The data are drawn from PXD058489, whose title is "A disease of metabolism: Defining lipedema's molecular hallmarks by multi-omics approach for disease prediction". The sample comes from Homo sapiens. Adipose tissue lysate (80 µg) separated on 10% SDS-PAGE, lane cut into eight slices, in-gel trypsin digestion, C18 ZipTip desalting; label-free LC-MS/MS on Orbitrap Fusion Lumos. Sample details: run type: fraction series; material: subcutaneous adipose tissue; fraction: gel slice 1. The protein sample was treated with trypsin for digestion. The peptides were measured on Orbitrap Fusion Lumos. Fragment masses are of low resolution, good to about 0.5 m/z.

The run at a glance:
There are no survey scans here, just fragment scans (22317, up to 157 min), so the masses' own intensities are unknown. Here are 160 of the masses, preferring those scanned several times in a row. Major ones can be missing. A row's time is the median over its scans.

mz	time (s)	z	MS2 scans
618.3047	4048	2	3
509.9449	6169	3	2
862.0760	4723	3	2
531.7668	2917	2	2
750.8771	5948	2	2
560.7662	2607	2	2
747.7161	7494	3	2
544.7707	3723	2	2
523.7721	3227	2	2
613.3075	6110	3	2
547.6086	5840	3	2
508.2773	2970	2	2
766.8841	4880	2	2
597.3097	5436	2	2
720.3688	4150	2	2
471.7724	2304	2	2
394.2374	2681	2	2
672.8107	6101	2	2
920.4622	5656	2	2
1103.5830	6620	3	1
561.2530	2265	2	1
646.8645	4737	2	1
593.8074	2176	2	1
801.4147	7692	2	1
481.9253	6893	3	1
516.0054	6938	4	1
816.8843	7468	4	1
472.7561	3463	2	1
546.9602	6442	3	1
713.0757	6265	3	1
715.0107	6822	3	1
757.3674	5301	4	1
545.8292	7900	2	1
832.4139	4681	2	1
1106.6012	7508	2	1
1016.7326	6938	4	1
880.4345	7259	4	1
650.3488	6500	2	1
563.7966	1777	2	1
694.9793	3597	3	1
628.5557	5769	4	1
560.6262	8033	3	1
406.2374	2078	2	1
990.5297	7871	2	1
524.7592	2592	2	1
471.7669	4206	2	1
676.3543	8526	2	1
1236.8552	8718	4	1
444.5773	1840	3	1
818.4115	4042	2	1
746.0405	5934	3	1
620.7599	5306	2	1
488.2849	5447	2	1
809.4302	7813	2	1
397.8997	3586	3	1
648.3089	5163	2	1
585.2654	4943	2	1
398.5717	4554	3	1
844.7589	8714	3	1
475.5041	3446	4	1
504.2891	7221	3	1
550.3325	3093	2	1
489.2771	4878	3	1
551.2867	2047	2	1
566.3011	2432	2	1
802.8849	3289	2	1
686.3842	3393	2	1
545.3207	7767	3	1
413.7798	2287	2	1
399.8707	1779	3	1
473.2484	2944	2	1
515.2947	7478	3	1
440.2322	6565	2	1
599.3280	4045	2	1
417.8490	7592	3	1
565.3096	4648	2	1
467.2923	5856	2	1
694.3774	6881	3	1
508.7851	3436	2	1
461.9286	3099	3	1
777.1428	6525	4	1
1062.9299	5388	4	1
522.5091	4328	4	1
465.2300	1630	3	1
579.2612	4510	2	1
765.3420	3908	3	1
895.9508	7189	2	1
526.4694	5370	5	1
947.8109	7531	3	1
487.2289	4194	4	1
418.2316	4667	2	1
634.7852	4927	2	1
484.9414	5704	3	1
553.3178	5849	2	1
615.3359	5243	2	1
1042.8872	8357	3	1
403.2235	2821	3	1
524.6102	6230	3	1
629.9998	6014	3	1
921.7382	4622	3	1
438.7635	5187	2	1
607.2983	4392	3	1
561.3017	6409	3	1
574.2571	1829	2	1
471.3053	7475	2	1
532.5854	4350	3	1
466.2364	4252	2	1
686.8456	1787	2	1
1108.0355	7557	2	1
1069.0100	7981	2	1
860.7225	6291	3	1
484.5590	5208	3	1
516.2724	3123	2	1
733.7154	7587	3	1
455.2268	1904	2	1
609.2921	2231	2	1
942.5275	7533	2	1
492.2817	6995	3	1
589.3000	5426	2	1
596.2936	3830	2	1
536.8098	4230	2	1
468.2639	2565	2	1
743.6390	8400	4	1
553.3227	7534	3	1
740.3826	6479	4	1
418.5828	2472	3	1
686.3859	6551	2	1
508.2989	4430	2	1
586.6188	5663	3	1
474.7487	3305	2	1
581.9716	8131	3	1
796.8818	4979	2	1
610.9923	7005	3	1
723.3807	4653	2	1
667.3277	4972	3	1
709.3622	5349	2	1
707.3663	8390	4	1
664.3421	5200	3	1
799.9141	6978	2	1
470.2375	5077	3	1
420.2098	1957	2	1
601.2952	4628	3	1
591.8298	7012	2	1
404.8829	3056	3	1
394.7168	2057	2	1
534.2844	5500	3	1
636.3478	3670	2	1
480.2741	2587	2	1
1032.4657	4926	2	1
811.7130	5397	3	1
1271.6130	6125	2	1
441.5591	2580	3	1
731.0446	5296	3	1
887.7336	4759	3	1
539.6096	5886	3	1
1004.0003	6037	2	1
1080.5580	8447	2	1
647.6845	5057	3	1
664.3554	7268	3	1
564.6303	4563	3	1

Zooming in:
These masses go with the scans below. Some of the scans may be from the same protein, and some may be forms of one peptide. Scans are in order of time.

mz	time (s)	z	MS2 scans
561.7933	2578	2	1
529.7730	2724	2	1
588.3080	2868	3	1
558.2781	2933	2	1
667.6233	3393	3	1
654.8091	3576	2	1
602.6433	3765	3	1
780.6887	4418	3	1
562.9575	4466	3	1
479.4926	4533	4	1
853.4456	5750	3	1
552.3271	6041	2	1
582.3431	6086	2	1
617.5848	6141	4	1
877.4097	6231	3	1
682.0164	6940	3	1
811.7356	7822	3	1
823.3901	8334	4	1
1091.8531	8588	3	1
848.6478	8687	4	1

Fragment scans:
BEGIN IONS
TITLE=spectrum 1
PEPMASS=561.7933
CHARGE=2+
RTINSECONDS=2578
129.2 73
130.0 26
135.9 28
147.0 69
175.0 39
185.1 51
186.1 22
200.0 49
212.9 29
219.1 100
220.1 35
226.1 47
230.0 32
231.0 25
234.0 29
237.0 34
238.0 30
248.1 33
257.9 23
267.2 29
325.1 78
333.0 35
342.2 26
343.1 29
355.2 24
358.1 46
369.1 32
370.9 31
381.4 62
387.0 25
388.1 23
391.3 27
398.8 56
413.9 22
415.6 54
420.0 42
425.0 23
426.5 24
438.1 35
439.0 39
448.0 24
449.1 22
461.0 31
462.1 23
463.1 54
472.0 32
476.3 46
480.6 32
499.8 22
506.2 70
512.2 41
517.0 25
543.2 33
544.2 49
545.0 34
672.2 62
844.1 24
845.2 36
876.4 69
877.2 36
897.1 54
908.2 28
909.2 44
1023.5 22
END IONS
ID: KTLEEEFAR, probability 0.90
From: STE20-like serine/threonine-protein kinase (SLK, Q9H2G2)
Matched peaks:
175.0: y1
230.0: b2
343.1: b3
212.9: b2-NH3

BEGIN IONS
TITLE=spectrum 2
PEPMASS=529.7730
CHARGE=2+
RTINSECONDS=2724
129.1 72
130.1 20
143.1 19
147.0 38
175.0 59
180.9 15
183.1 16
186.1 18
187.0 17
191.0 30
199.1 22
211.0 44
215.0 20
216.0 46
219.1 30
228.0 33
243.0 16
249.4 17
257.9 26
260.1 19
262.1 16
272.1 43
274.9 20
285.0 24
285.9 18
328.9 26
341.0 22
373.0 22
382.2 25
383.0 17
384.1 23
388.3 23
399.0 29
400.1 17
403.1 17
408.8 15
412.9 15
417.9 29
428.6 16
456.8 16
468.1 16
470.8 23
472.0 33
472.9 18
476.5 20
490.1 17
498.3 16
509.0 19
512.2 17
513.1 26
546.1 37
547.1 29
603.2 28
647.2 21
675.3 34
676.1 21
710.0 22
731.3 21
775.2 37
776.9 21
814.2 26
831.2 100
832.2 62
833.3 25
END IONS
ID: VQGVEFSHR, probability 0.99
From: Apolipoprotein B-100 (APOB, P04114)
Matched peaks:
175.0: y1
399.0: y3
546.1: y4
675.3: y5
831.2: y7
228.0: b2
285.0: b3
384.1: b4
513.1: b5
211.0: b2-NH3
832.2: y7 M+1

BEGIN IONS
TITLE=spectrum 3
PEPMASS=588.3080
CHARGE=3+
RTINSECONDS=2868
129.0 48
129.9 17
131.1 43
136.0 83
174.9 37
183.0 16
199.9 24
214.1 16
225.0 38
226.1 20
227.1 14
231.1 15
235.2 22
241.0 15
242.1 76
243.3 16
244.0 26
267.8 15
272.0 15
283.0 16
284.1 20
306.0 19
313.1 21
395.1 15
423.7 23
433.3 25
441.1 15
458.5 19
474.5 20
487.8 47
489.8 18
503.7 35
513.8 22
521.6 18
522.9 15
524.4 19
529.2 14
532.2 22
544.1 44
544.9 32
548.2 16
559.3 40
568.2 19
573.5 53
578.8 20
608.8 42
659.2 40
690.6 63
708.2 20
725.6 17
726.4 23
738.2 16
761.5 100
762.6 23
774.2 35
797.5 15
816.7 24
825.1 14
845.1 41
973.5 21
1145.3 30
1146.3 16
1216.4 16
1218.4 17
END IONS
ID: LQAAYAGDKADDIQKR, probability 0.99
From: Spectrin beta chain, non-erythrocytic 1 (SPTBN1, Q01082)
Matched peaks:
174.9: y1
544.1: y4
659.2: y5
774.2: y6
845.1: y7
1145.3: y10
573.5: y10(2+)
1216.4: y11
608.8: y11(2+)
690.6: y12(2+)
725.6: y13(2+)
761.5: y14(2+)
825.1: y15(2+)
242.1: b2
313.1: b3
529.2: b5-H2O
136.0: Imm-Y
1146.3: y10 M+1

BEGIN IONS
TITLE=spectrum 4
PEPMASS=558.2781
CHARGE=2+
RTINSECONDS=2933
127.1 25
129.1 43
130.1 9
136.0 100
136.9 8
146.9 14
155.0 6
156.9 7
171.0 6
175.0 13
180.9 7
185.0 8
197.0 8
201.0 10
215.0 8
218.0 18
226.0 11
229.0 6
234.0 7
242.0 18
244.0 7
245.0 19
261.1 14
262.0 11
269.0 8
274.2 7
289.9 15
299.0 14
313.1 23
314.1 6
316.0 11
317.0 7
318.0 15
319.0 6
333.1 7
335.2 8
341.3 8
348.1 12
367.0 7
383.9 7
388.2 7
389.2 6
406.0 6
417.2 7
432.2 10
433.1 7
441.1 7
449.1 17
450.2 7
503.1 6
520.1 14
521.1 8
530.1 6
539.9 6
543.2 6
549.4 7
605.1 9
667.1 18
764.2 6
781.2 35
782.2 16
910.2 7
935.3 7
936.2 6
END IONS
ID: YK[Carbamyl]NFATSNK, probability 0.90
From: Apolipoprotein B-100 (APOB, P04114)
Matched peaks:
146.9: y1
261.1: y2
348.1: y3
520.1: y5
781.2: y7
335.2: b2
129.1: y1-H2O
244.0: y2-NH3
503.1: y5-NH3
764.2: y7-NH3
935.3: y8-NH3
318.0: b2-NH3
432.2: b3-NH3 or y4-NH3
449.1: b3 or y4
667.1: y6 or b5
782.2: y7 M+1
936.2: y8-NH3 M+1

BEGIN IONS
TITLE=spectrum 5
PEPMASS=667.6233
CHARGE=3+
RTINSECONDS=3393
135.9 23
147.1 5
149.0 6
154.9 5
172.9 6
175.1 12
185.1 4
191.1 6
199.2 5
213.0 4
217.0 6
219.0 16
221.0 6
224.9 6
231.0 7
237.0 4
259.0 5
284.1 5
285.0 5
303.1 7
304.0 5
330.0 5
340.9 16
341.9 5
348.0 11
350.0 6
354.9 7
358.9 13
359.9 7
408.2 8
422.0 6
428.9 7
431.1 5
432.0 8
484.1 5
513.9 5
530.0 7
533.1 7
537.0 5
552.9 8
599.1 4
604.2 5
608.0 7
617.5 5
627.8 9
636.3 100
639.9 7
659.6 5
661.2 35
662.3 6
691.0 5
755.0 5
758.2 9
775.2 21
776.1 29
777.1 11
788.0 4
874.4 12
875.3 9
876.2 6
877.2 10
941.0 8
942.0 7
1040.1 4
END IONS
ID: M[Oxidation]AETVDTSEM[Oxidation]VNGATEQR, probability 0.99
From: Spectrin beta chain, non-erythrocytic 1 (SPTBN1, Q01082)
Matched peaks:
175.1: y1
303.1: y2
604.2: y5
661.2: y6
775.2: y7
874.4: y8
219.0: b2
348.0: b3
758.2: y7-NH3
330.0: b3-H2O
431.1: b4-H2O
191.1: a2
662.3: y6 M+1

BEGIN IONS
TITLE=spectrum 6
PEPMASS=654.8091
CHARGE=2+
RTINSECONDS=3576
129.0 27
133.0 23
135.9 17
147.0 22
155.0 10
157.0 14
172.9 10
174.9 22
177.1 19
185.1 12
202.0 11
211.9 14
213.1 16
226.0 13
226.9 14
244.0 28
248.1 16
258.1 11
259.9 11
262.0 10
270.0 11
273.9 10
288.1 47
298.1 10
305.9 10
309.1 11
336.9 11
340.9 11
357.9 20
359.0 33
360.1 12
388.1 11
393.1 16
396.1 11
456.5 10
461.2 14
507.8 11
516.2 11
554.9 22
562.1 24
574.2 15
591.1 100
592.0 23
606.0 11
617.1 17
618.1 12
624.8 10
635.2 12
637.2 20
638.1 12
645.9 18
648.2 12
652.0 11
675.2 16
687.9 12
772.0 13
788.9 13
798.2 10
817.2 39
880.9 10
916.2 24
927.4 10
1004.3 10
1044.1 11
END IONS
ID: DQNEM[Oxidation]LSSLQK, probability 0.99
From: Dystrophin (DMD, P11532)
Matched peaks:
147.0: y1
388.1: y3
562.1: y5
675.2: y6
244.0: b2
357.9: b3
129.0: y1-H2O
226.0: b2-H2O
226.9: b2-NH3
340.9: b3-NH3
617.1: b5-NH3
817.2: b7-NH3
645.9: precursor-H2O(2+)

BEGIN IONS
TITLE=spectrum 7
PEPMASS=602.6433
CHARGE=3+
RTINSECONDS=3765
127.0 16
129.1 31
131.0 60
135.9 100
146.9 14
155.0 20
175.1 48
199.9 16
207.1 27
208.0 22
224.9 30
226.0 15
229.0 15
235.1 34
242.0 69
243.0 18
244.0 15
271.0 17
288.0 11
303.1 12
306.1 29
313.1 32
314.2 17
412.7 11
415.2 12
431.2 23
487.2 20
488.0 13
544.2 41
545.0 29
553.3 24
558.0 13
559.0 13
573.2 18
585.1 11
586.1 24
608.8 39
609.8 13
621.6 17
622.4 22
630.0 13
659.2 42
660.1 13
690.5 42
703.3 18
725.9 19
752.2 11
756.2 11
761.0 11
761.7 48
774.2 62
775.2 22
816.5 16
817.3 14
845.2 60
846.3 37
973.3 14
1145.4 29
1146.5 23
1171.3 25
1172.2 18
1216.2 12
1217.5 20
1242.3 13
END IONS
ID: not identified

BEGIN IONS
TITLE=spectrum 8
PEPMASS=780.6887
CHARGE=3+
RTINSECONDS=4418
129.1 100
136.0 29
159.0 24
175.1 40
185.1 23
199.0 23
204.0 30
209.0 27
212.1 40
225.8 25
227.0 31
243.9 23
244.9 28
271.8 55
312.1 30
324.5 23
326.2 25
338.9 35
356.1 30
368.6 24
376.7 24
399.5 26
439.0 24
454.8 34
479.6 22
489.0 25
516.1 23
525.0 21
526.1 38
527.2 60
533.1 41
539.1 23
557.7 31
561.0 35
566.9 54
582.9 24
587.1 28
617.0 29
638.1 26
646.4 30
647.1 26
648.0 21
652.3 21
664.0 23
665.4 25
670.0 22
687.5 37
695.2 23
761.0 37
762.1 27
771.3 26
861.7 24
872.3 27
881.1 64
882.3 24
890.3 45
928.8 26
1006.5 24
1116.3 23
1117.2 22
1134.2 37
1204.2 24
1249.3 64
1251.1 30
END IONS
ID: DAKPNPEEPIDEDEDIQTER, probability 0.99
From: ATP-binding cassette sub-family A member 6 (ABCA6, Q8N139)
Matched peaks:
175.1: y1
533.1: y4
646.4: y5
761.0: y6
890.3: y7
1134.2: y9
1249.3: y10
526.1: b5
312.1: b6(2+)
376.7: b7(2+)
881.1: b8
516.1: y4-NH3
872.3: y7-H2O
159.0: a2

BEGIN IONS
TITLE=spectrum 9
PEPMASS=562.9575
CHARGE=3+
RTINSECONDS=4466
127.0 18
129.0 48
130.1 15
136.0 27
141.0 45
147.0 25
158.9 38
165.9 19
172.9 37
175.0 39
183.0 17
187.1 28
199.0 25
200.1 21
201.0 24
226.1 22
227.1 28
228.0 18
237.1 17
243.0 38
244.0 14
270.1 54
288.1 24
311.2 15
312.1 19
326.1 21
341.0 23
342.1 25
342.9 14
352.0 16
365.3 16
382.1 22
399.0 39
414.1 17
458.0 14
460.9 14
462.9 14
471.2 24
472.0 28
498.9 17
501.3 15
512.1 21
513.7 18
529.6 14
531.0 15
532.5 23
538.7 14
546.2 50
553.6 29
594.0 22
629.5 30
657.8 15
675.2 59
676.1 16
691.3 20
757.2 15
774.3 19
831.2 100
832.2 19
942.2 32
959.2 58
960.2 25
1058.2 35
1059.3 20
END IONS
Relative to scan 2, this peptide measures about 628.32 Da heavier. Recurring here: that scan's y1, y3, y4, y5 and y7.
ID: ADTVAK[Carbamyl]VQGVEFSHR, probability 0.85
From: Apolipoprotein B-100 (APOB, P04114)
Matched peaks:
175.0: y1
312.1: y2
399.0: y3
546.2: y4
675.2: y5
774.3: y6
831.2: y7
959.2: y8
1058.2: y9
529.6: y9(2+)
187.1: b2
288.1: b3
458.0: b5
382.1: y3-NH3
270.1: b3-H2O
158.9: a2
757.2: y6-NH3 or b14(2+)
676.1: y5 M+1
832.2: y7 M+1
960.2: y8 M+1
1059.3: y9 M+1

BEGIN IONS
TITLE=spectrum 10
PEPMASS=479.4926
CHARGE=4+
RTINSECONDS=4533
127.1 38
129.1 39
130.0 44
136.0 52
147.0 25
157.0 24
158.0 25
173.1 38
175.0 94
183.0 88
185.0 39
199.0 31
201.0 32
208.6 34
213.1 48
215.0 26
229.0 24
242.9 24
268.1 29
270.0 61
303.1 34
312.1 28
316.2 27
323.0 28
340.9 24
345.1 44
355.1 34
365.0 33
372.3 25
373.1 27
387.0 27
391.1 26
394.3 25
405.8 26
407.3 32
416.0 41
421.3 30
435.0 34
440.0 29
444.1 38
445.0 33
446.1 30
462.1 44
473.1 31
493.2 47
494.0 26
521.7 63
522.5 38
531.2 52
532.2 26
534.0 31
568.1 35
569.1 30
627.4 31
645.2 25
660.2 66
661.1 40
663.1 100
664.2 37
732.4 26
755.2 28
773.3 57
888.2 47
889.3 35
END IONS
ID: KM[Oxidation]EEEPLGPDLEDLKR, probability 0.99
From: Dystrophin (DMD, P11532)
Matched peaks:
175.0: y1
303.1: y2
416.0: y3
531.2: y4
660.2: y5
773.3: y6
888.2: y7
493.2: y8(2+)
521.7: y9(2+)
534.0: b4
663.1: b5
157.0: y1-H2O
158.0: y1-NH3
387.0: b3-H2O
645.2: b5-H2O
664.2: b5 M+1
889.3: y7 M+1

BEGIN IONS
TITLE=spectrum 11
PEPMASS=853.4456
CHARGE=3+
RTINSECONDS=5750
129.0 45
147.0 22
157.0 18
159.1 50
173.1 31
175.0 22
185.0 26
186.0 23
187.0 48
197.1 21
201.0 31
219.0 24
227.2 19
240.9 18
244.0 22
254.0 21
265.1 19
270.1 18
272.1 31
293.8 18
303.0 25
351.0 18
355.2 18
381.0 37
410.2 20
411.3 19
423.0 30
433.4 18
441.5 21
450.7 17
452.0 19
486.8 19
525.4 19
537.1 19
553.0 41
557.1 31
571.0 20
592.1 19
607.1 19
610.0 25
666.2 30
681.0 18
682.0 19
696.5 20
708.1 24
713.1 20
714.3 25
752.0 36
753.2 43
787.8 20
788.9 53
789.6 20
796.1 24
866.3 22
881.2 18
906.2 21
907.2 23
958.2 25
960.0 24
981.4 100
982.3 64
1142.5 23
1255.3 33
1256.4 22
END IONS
ID: LRSPVISIDPPSSTVQQGQDASFK at M+1, probability 0.80; alternatively LRSPVISIDPPSSTVQQ[Deamidated]GQDASFK, probability 0.05
From: Basement membrane-specific heparan sulfate proteoglycan core protein (HSPG2, P98160)
Matched peaks (first sequence):
147.0: y1
293.8: y2
381.0: y3
452.0: y4
752.0: y7
788.9: y15(2+)
270.1: b2
553.0: b5
666.2: b6
753.2: b7
866.3: b8
981.4: b9
982.3: b9 M+1

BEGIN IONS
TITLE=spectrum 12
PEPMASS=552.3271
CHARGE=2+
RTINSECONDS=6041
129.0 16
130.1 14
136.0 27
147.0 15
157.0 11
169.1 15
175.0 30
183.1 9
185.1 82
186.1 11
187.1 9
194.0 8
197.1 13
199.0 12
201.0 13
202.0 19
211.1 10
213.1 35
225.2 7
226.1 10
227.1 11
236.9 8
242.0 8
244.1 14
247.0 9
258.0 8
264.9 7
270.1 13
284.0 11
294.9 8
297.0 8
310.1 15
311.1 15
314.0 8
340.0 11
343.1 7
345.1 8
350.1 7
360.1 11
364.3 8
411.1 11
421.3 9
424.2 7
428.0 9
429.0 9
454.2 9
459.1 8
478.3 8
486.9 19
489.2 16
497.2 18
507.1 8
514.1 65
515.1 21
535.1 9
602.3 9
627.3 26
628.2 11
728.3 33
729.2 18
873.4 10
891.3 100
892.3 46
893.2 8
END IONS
ID: LVYTLPLER, probability 0.99
From: ATP-binding cassette sub-family A member 6 (ABCA6, Q8N139)
Matched peaks:
175.0: y1
514.1: y4
627.3: y5
314.0: y5(2+)
728.3: y6
891.3: y7
213.1: b2
157.0: y1-H2O
497.2: y4-NH3
873.4: y7-H2O
459.1: b4-H2O
185.1: a2
136.0: Imm-Y
515.1: y4 M+1
628.2: y5 M+1
729.2: y6 M+1
892.3: y7 M+1

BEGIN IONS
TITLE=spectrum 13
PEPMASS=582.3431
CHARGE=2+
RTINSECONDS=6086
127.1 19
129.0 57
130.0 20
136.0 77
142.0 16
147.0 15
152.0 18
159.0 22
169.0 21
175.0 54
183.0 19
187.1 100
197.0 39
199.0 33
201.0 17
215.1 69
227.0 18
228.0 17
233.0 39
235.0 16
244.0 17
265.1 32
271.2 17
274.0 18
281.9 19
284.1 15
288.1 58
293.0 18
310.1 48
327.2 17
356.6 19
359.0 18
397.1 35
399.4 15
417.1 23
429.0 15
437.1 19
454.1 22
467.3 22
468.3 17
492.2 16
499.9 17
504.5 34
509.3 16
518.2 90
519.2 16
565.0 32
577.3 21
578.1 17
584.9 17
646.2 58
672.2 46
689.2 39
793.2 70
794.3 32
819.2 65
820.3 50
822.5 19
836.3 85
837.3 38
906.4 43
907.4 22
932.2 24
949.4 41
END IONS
ID: LTIFK[Carbamyl]TELR, probability 0.90
From: Apolipoprotein B-100 (APOB, P04114)
Matched peaks:
175.0: y1
288.1: y2
417.1: y3
518.2: y4
689.2: y5
836.3: y6
949.4: y7
215.1: b2
646.2: b5
197.0: b2-H2O
310.1: b3-H2O
187.1: a2
519.2: y4 M+1
837.3: y6 M+1

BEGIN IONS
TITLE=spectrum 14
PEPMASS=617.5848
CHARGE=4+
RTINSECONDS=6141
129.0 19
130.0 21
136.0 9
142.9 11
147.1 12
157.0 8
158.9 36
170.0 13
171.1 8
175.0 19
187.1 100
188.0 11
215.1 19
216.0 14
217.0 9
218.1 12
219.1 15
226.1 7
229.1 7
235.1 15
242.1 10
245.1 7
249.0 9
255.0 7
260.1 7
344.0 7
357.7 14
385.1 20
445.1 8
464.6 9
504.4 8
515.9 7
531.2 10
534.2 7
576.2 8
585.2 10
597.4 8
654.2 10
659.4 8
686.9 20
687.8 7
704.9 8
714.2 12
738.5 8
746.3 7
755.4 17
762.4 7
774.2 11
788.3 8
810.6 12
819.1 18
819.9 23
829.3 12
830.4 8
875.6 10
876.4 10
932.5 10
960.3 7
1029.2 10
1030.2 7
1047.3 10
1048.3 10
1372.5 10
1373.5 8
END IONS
ID: WTTSQLLQHPFVTVDSNKPIR, probability 0.99
From: STE20-like serine/threonine-protein kinase (SLK, Q9H2G2)
Matched peaks:
175.0: y1
385.1: y3
714.2: y6
357.7: y6(2+)
829.3: y7
464.6: y8(2+)
1029.2: y9
1372.5: y12
686.9: y12(2+)
755.4: y13(2+)
932.5: y16(2+)
157.0: y1-H2O
746.3: y13-H2O(2+)
260.1: a2
576.2: a5
819.9: b14(2+) or y14(2+)
158.9: Imm-W
1030.2: y9 M+1
1373.5: y12 M+1

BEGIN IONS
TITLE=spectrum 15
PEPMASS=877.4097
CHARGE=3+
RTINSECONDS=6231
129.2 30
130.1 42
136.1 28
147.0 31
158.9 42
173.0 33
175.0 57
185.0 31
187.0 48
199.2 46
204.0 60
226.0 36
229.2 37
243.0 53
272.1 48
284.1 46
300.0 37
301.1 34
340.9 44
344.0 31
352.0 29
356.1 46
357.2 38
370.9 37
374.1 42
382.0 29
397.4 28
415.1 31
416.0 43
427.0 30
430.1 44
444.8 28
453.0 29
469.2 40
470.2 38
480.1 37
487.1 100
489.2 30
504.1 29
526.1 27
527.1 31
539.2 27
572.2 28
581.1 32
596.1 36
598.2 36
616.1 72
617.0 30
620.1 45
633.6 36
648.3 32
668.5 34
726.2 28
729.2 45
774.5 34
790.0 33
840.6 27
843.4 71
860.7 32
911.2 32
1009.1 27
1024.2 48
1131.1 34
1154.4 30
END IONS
ID: no reliable match

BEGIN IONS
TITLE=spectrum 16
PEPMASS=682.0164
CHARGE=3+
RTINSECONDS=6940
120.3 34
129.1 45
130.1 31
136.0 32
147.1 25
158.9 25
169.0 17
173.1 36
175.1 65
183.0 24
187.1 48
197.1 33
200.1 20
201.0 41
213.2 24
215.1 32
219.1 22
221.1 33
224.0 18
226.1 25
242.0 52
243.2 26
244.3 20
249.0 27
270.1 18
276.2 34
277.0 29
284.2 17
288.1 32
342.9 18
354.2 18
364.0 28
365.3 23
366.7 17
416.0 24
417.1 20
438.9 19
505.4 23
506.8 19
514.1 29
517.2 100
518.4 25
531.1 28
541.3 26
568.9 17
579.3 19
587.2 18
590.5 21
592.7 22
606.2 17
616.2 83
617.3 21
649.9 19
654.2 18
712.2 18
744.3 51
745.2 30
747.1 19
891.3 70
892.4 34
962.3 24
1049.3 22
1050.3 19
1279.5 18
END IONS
ID: ASTIFSTGTESAFQVTQIR, probability 0.99
From: Zinc finger ZZ-type and EF-hand domain-containing protein 1 (ZZEF1, O43149)
Matched peaks:
175.1: y1
288.1: y2
416.0: y3
517.2: y4
616.2: y5
744.3: y6
891.3: y7
962.3: y8
1049.3: y9
1279.5: y11
158.9: b2
270.1: y2-H2O
242.0: b3-H2O
579.3: a6
120.3: Imm-F
617.3: y5 M+1
745.2: y6 M+1
892.4: y7 M+1

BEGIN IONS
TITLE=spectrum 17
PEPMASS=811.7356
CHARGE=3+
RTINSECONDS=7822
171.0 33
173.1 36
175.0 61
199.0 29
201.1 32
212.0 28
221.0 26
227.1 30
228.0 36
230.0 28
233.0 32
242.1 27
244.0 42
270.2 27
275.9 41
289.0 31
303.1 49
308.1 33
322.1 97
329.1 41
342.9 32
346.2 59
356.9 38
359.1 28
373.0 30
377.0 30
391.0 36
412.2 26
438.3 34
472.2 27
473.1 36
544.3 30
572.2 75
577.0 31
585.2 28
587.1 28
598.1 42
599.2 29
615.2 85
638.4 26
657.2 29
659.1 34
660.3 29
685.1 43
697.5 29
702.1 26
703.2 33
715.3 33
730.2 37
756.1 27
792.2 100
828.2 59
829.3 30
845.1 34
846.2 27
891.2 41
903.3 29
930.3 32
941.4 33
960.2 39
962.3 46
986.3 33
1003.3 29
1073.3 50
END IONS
ID: DKDQEVLLQTFLDDASPGDK[Carbamyl]R, probability 0.70
From: Apolipoprotein B-100 (APOB, P04114), if the peptide is right
Matched peaks:
175.0: y1
346.2: y2
615.2: y5
702.1: y6
1003.3: y9
373.0: y10(3+)
244.0: b2
359.1: b3
715.3: b6
941.4: b8
227.1: b2-NH3

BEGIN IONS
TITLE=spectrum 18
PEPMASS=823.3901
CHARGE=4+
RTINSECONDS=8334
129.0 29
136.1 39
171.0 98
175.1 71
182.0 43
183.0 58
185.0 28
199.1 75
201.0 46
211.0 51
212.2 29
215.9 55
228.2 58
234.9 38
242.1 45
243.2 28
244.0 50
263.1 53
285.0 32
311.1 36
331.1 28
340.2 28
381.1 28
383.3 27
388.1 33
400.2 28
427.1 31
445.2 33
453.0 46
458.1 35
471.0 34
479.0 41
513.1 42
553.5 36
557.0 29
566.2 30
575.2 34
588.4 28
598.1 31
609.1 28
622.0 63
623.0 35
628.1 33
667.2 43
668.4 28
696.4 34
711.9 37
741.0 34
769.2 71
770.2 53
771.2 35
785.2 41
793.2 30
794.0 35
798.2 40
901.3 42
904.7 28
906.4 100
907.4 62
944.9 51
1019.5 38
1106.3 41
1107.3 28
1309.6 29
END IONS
ID: LNTDIAGLASAIDM[Oxidation]STN[Deamidated]YNSDSLHFSNVFR, probability 0.45; alternatively LNTDIAGLASAIDM[Oxidation]STNYNSDSLHFSN[Deamidated]VFR, probability 0.15; alternatively LNTDIAGLASAIDM[Oxidation]STNYNSDSLHFSNVFR at M+1, probability 0.10; alternatively LNTDIAGLASAIDM[Oxidation]STNYN[Deamidated]SDSLHFSNVFR, probability 0.05
From: Apolipoprotein B-100 (APOB, P04114)
Matched peaks (first sequence):
175.1: y1
769.2: y6
906.4: y7
1019.5: y8
1106.3: y9
793.2: y13(2+)
901.3: y15(2+)
944.9: y16(2+)
228.2: b2
557.0: b5
628.1: b6
798.2: b8
136.1: Imm-Y
907.4: y7 M+1
1107.3: y9 M+1

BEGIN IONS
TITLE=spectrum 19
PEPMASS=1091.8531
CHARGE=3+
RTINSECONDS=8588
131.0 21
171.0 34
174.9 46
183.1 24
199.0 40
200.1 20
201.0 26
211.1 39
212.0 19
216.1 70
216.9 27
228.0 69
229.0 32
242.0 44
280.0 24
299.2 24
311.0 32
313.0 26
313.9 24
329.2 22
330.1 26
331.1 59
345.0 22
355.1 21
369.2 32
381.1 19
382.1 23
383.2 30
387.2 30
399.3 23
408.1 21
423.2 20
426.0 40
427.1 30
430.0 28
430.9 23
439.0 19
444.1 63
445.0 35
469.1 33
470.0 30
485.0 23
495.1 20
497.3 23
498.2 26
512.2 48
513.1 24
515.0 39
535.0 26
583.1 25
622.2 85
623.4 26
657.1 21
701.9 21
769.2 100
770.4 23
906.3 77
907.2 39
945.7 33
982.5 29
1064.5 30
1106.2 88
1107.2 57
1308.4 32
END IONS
ID: LNTDIAGLASAIDMSTNYNSDSLHFSNVFR, probability 0.85
From: Apolipoprotein B-100 (APOB, P04114)
Matched peaks:
174.9: y1
211.1: y3(2+)
535.0: y4
622.2: y5
769.2: y6
906.3: y7
1106.2: y9
1308.4: y11
982.5: y27(3+)
228.0: b2
329.2: b3
444.1: b4
311.0: b3-H2O
426.0: b4-H2O
623.4: y5 M+1
907.2: y7 M+1
1107.2: y9 M+1

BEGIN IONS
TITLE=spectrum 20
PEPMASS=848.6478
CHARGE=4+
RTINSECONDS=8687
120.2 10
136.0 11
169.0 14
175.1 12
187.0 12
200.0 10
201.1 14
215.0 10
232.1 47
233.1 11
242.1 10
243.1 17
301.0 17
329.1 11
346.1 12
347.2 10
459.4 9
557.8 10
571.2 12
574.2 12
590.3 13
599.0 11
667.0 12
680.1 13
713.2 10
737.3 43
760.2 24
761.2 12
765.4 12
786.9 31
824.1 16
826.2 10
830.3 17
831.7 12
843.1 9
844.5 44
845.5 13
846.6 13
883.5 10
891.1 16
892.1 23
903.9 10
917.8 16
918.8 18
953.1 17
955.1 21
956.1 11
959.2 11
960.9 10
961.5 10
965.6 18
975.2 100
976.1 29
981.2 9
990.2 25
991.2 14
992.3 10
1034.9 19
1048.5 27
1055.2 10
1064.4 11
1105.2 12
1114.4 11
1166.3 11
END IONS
ID: GRFPLYNLGFGHNVDFNFLEVMSM[Oxidation]ENN[Deamidated]GR, probability 0.90
From: Inter-alpha-trypsin inhibitor heavy chain H1 (ITIH1, P19827)
Matched peaks:
175.1: y1
232.1: y2
590.3: y5
1114.4: y19(2+)
571.2: b5
961.5: b8
786.9: b14(2+)
917.8: b16(2+)
975.2: b17(2+)
1048.5: b18(2+)
215.0: y2-NH3
329.1: y3-H2O
830.3: b7-H2O
1105.2: b19(2+) or y19-H2O(2+)
136.0: Imm-Y

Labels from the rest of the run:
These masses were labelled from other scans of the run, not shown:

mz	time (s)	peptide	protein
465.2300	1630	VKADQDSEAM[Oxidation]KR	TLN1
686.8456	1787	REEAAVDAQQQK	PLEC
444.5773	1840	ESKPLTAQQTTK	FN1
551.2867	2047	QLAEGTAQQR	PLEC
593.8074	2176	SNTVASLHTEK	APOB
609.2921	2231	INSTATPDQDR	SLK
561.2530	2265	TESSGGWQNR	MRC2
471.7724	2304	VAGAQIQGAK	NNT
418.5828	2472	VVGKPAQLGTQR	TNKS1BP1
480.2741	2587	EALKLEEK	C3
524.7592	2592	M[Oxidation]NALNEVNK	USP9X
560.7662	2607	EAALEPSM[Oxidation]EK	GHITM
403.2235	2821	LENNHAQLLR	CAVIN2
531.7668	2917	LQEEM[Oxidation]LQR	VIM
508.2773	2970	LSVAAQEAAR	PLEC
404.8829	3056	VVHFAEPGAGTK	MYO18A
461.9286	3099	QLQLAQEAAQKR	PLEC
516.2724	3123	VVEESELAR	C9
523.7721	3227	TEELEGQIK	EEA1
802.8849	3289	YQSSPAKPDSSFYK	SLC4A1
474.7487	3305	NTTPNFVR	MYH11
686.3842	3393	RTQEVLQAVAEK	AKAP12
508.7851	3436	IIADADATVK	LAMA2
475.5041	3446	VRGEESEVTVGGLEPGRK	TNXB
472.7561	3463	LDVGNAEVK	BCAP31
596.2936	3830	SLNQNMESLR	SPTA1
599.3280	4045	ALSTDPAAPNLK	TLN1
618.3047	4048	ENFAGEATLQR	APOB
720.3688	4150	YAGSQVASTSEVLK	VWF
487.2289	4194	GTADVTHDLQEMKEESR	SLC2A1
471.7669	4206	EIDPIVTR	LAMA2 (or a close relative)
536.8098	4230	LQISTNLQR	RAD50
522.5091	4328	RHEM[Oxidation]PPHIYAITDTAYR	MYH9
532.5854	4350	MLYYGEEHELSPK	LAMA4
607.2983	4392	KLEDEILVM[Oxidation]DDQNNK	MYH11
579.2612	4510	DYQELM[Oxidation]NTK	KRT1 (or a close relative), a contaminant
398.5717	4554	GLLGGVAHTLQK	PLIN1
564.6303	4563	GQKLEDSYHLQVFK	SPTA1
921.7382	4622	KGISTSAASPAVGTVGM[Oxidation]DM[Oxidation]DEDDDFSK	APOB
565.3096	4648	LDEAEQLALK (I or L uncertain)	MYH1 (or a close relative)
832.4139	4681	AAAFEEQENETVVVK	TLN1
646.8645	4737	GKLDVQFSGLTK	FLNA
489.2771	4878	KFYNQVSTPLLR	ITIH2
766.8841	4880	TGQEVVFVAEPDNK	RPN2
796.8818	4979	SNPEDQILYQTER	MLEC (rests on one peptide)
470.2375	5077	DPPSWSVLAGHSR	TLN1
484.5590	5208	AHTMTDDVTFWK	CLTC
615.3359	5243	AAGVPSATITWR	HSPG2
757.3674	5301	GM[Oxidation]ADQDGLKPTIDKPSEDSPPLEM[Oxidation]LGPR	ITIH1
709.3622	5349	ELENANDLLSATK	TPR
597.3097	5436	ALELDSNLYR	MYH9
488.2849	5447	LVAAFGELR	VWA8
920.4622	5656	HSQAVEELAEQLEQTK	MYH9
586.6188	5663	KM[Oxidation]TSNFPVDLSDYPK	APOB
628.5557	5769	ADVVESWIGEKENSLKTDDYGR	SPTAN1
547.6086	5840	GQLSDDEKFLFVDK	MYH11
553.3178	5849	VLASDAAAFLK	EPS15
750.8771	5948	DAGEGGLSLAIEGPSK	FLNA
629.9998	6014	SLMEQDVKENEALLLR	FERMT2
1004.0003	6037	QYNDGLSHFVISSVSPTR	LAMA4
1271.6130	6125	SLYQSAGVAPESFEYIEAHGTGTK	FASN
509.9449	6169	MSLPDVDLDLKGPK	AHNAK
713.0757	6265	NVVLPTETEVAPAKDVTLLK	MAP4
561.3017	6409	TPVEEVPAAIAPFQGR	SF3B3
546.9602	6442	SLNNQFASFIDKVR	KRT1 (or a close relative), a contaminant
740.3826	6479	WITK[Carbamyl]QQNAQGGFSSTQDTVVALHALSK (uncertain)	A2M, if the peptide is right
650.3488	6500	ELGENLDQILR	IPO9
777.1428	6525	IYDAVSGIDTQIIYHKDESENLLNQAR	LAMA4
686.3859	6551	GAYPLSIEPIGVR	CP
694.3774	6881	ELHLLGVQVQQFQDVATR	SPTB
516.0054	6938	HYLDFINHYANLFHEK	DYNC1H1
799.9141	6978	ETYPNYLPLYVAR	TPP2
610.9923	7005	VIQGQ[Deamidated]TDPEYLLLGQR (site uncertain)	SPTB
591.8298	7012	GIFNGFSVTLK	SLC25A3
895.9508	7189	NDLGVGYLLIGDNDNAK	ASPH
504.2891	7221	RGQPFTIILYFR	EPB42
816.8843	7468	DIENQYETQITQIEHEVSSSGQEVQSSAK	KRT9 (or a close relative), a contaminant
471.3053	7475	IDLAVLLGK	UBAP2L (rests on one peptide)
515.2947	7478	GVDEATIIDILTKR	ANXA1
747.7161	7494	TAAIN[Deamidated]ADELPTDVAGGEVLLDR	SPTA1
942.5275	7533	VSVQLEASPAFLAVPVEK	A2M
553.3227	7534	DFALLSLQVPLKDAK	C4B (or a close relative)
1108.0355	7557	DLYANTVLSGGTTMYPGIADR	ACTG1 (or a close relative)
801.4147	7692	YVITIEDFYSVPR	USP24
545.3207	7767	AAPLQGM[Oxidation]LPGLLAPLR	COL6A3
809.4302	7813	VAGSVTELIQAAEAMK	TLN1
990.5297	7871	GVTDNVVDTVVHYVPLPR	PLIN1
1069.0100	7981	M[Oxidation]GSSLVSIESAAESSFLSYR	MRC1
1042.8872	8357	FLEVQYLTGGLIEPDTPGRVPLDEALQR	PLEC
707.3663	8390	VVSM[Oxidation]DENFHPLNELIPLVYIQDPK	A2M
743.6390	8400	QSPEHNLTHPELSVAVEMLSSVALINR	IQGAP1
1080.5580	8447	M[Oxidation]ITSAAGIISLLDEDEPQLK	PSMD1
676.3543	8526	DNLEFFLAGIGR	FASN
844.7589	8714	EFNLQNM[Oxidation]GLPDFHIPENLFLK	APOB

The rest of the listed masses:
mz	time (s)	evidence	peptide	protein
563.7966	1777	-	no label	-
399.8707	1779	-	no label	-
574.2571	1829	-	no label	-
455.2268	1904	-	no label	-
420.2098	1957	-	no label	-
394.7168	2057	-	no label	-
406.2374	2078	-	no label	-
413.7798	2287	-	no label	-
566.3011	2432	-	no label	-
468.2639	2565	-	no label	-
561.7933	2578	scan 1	KTLEEEFAR	SLK
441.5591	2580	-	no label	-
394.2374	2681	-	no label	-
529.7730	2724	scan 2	VQGVEFSHR	APOB
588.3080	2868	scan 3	LQAAYAGDKADDIQKR	SPTBN1
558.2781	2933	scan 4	YK[Carbamyl]NFATSNK	APOB
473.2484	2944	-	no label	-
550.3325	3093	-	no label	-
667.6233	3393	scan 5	M[Oxidation]AETVDTSEM[Oxidation]VNGATEQR	SPTBN1
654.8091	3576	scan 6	DQNEM[Oxidation]LSSLQK	DMD
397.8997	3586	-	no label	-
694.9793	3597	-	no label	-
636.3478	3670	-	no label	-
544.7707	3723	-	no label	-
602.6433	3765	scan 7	no label	-
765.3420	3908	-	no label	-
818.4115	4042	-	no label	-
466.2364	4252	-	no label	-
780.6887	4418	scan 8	DAKPNPEEPIDEDEDIQTER	ABCA6
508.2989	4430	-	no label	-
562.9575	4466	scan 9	ADTVAK[Carbamyl]VQGVEFSHR	APOB
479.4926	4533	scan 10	KM[Oxidation]EEEPLGPDLEDLKR	DMD
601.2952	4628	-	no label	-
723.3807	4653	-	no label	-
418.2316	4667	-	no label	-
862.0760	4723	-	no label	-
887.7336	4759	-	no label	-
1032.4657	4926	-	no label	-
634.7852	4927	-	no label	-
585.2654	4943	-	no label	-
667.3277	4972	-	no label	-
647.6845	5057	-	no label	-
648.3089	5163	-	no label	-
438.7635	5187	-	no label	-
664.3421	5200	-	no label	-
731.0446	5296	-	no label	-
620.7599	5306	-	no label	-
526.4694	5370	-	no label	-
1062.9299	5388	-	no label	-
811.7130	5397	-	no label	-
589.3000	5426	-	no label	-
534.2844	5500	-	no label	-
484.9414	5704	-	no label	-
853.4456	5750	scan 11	LRSPVISIDPPSSTVQQGQDASFK at M+1 (modification uncertain)	HSPG2
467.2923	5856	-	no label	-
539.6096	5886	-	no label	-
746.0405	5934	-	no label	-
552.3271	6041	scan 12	LVYTLPLER	ABCA6
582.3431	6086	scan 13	LTIFK[Carbamyl]TELR	APOB
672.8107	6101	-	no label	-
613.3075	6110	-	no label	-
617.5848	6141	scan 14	WTTSQLLQHPFVTVDSNKPIR	SLK
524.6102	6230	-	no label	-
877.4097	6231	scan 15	no label	-
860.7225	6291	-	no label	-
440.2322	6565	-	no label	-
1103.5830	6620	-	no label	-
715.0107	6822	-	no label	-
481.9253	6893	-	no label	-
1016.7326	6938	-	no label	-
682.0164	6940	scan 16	ASTIFSTGTESAFQVTQIR	ZZEF1
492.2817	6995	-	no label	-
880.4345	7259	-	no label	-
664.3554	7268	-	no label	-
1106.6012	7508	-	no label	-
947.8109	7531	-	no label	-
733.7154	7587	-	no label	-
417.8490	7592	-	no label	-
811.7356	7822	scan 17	DKDQEVLLQTFLDDASPGDK[Carbamyl]R (uncertain)	APOB, if the peptide is right
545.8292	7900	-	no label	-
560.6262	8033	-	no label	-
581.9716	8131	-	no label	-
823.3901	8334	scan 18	LNTDIAGLASAIDM[Oxidation]STN[Deamidated]YNSDSLHFSNVFR (modification uncertain)	APOB
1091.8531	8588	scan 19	LNTDIAGLASAIDMSTNYNSDSLHFSNVFR	APOB
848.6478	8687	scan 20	GRFPLYNLGFGHNVDFNFLEVMSM[Oxidation]ENN[Deamidated]GR	ITIH1
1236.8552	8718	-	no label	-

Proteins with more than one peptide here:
- Scans 1 and 14: 2 peptides of STE20-like serine/threonine-protein kinase (SLK, Q9H2G2). These scans cover residues 281-301 and 1187-1195 of its 1235 residues.
- Scans 2, 4, 9, 13, 18 and 19: 5 peptides of Apolipoprotein B-100 (APOB, P04114). These scans cover residues 1578-1586, 1853-1897 and 4036-4044 of its 4563 residues. Scan 17 may belong here too.
- Scans 3 and 5: 2 peptides of Spectrin beta chain, non-erythrocytic 1 (SPTBN1, Q01082). These scans cover residues 1870-1885 and 2141-2158 of its 2364 residues.
- Scans 6 and 10: 2 peptides of Dystrophin (DMD, P11532). These scans cover residues 473-488 and 592-602 of its 3685 residues.
- Scans 8 and 12: 2 peptides of ATP-binding cassette sub-family A member 6 (ABCA6, Q8N139). These scans cover residues 744-752 and 1240-1259 of its 1617 residues.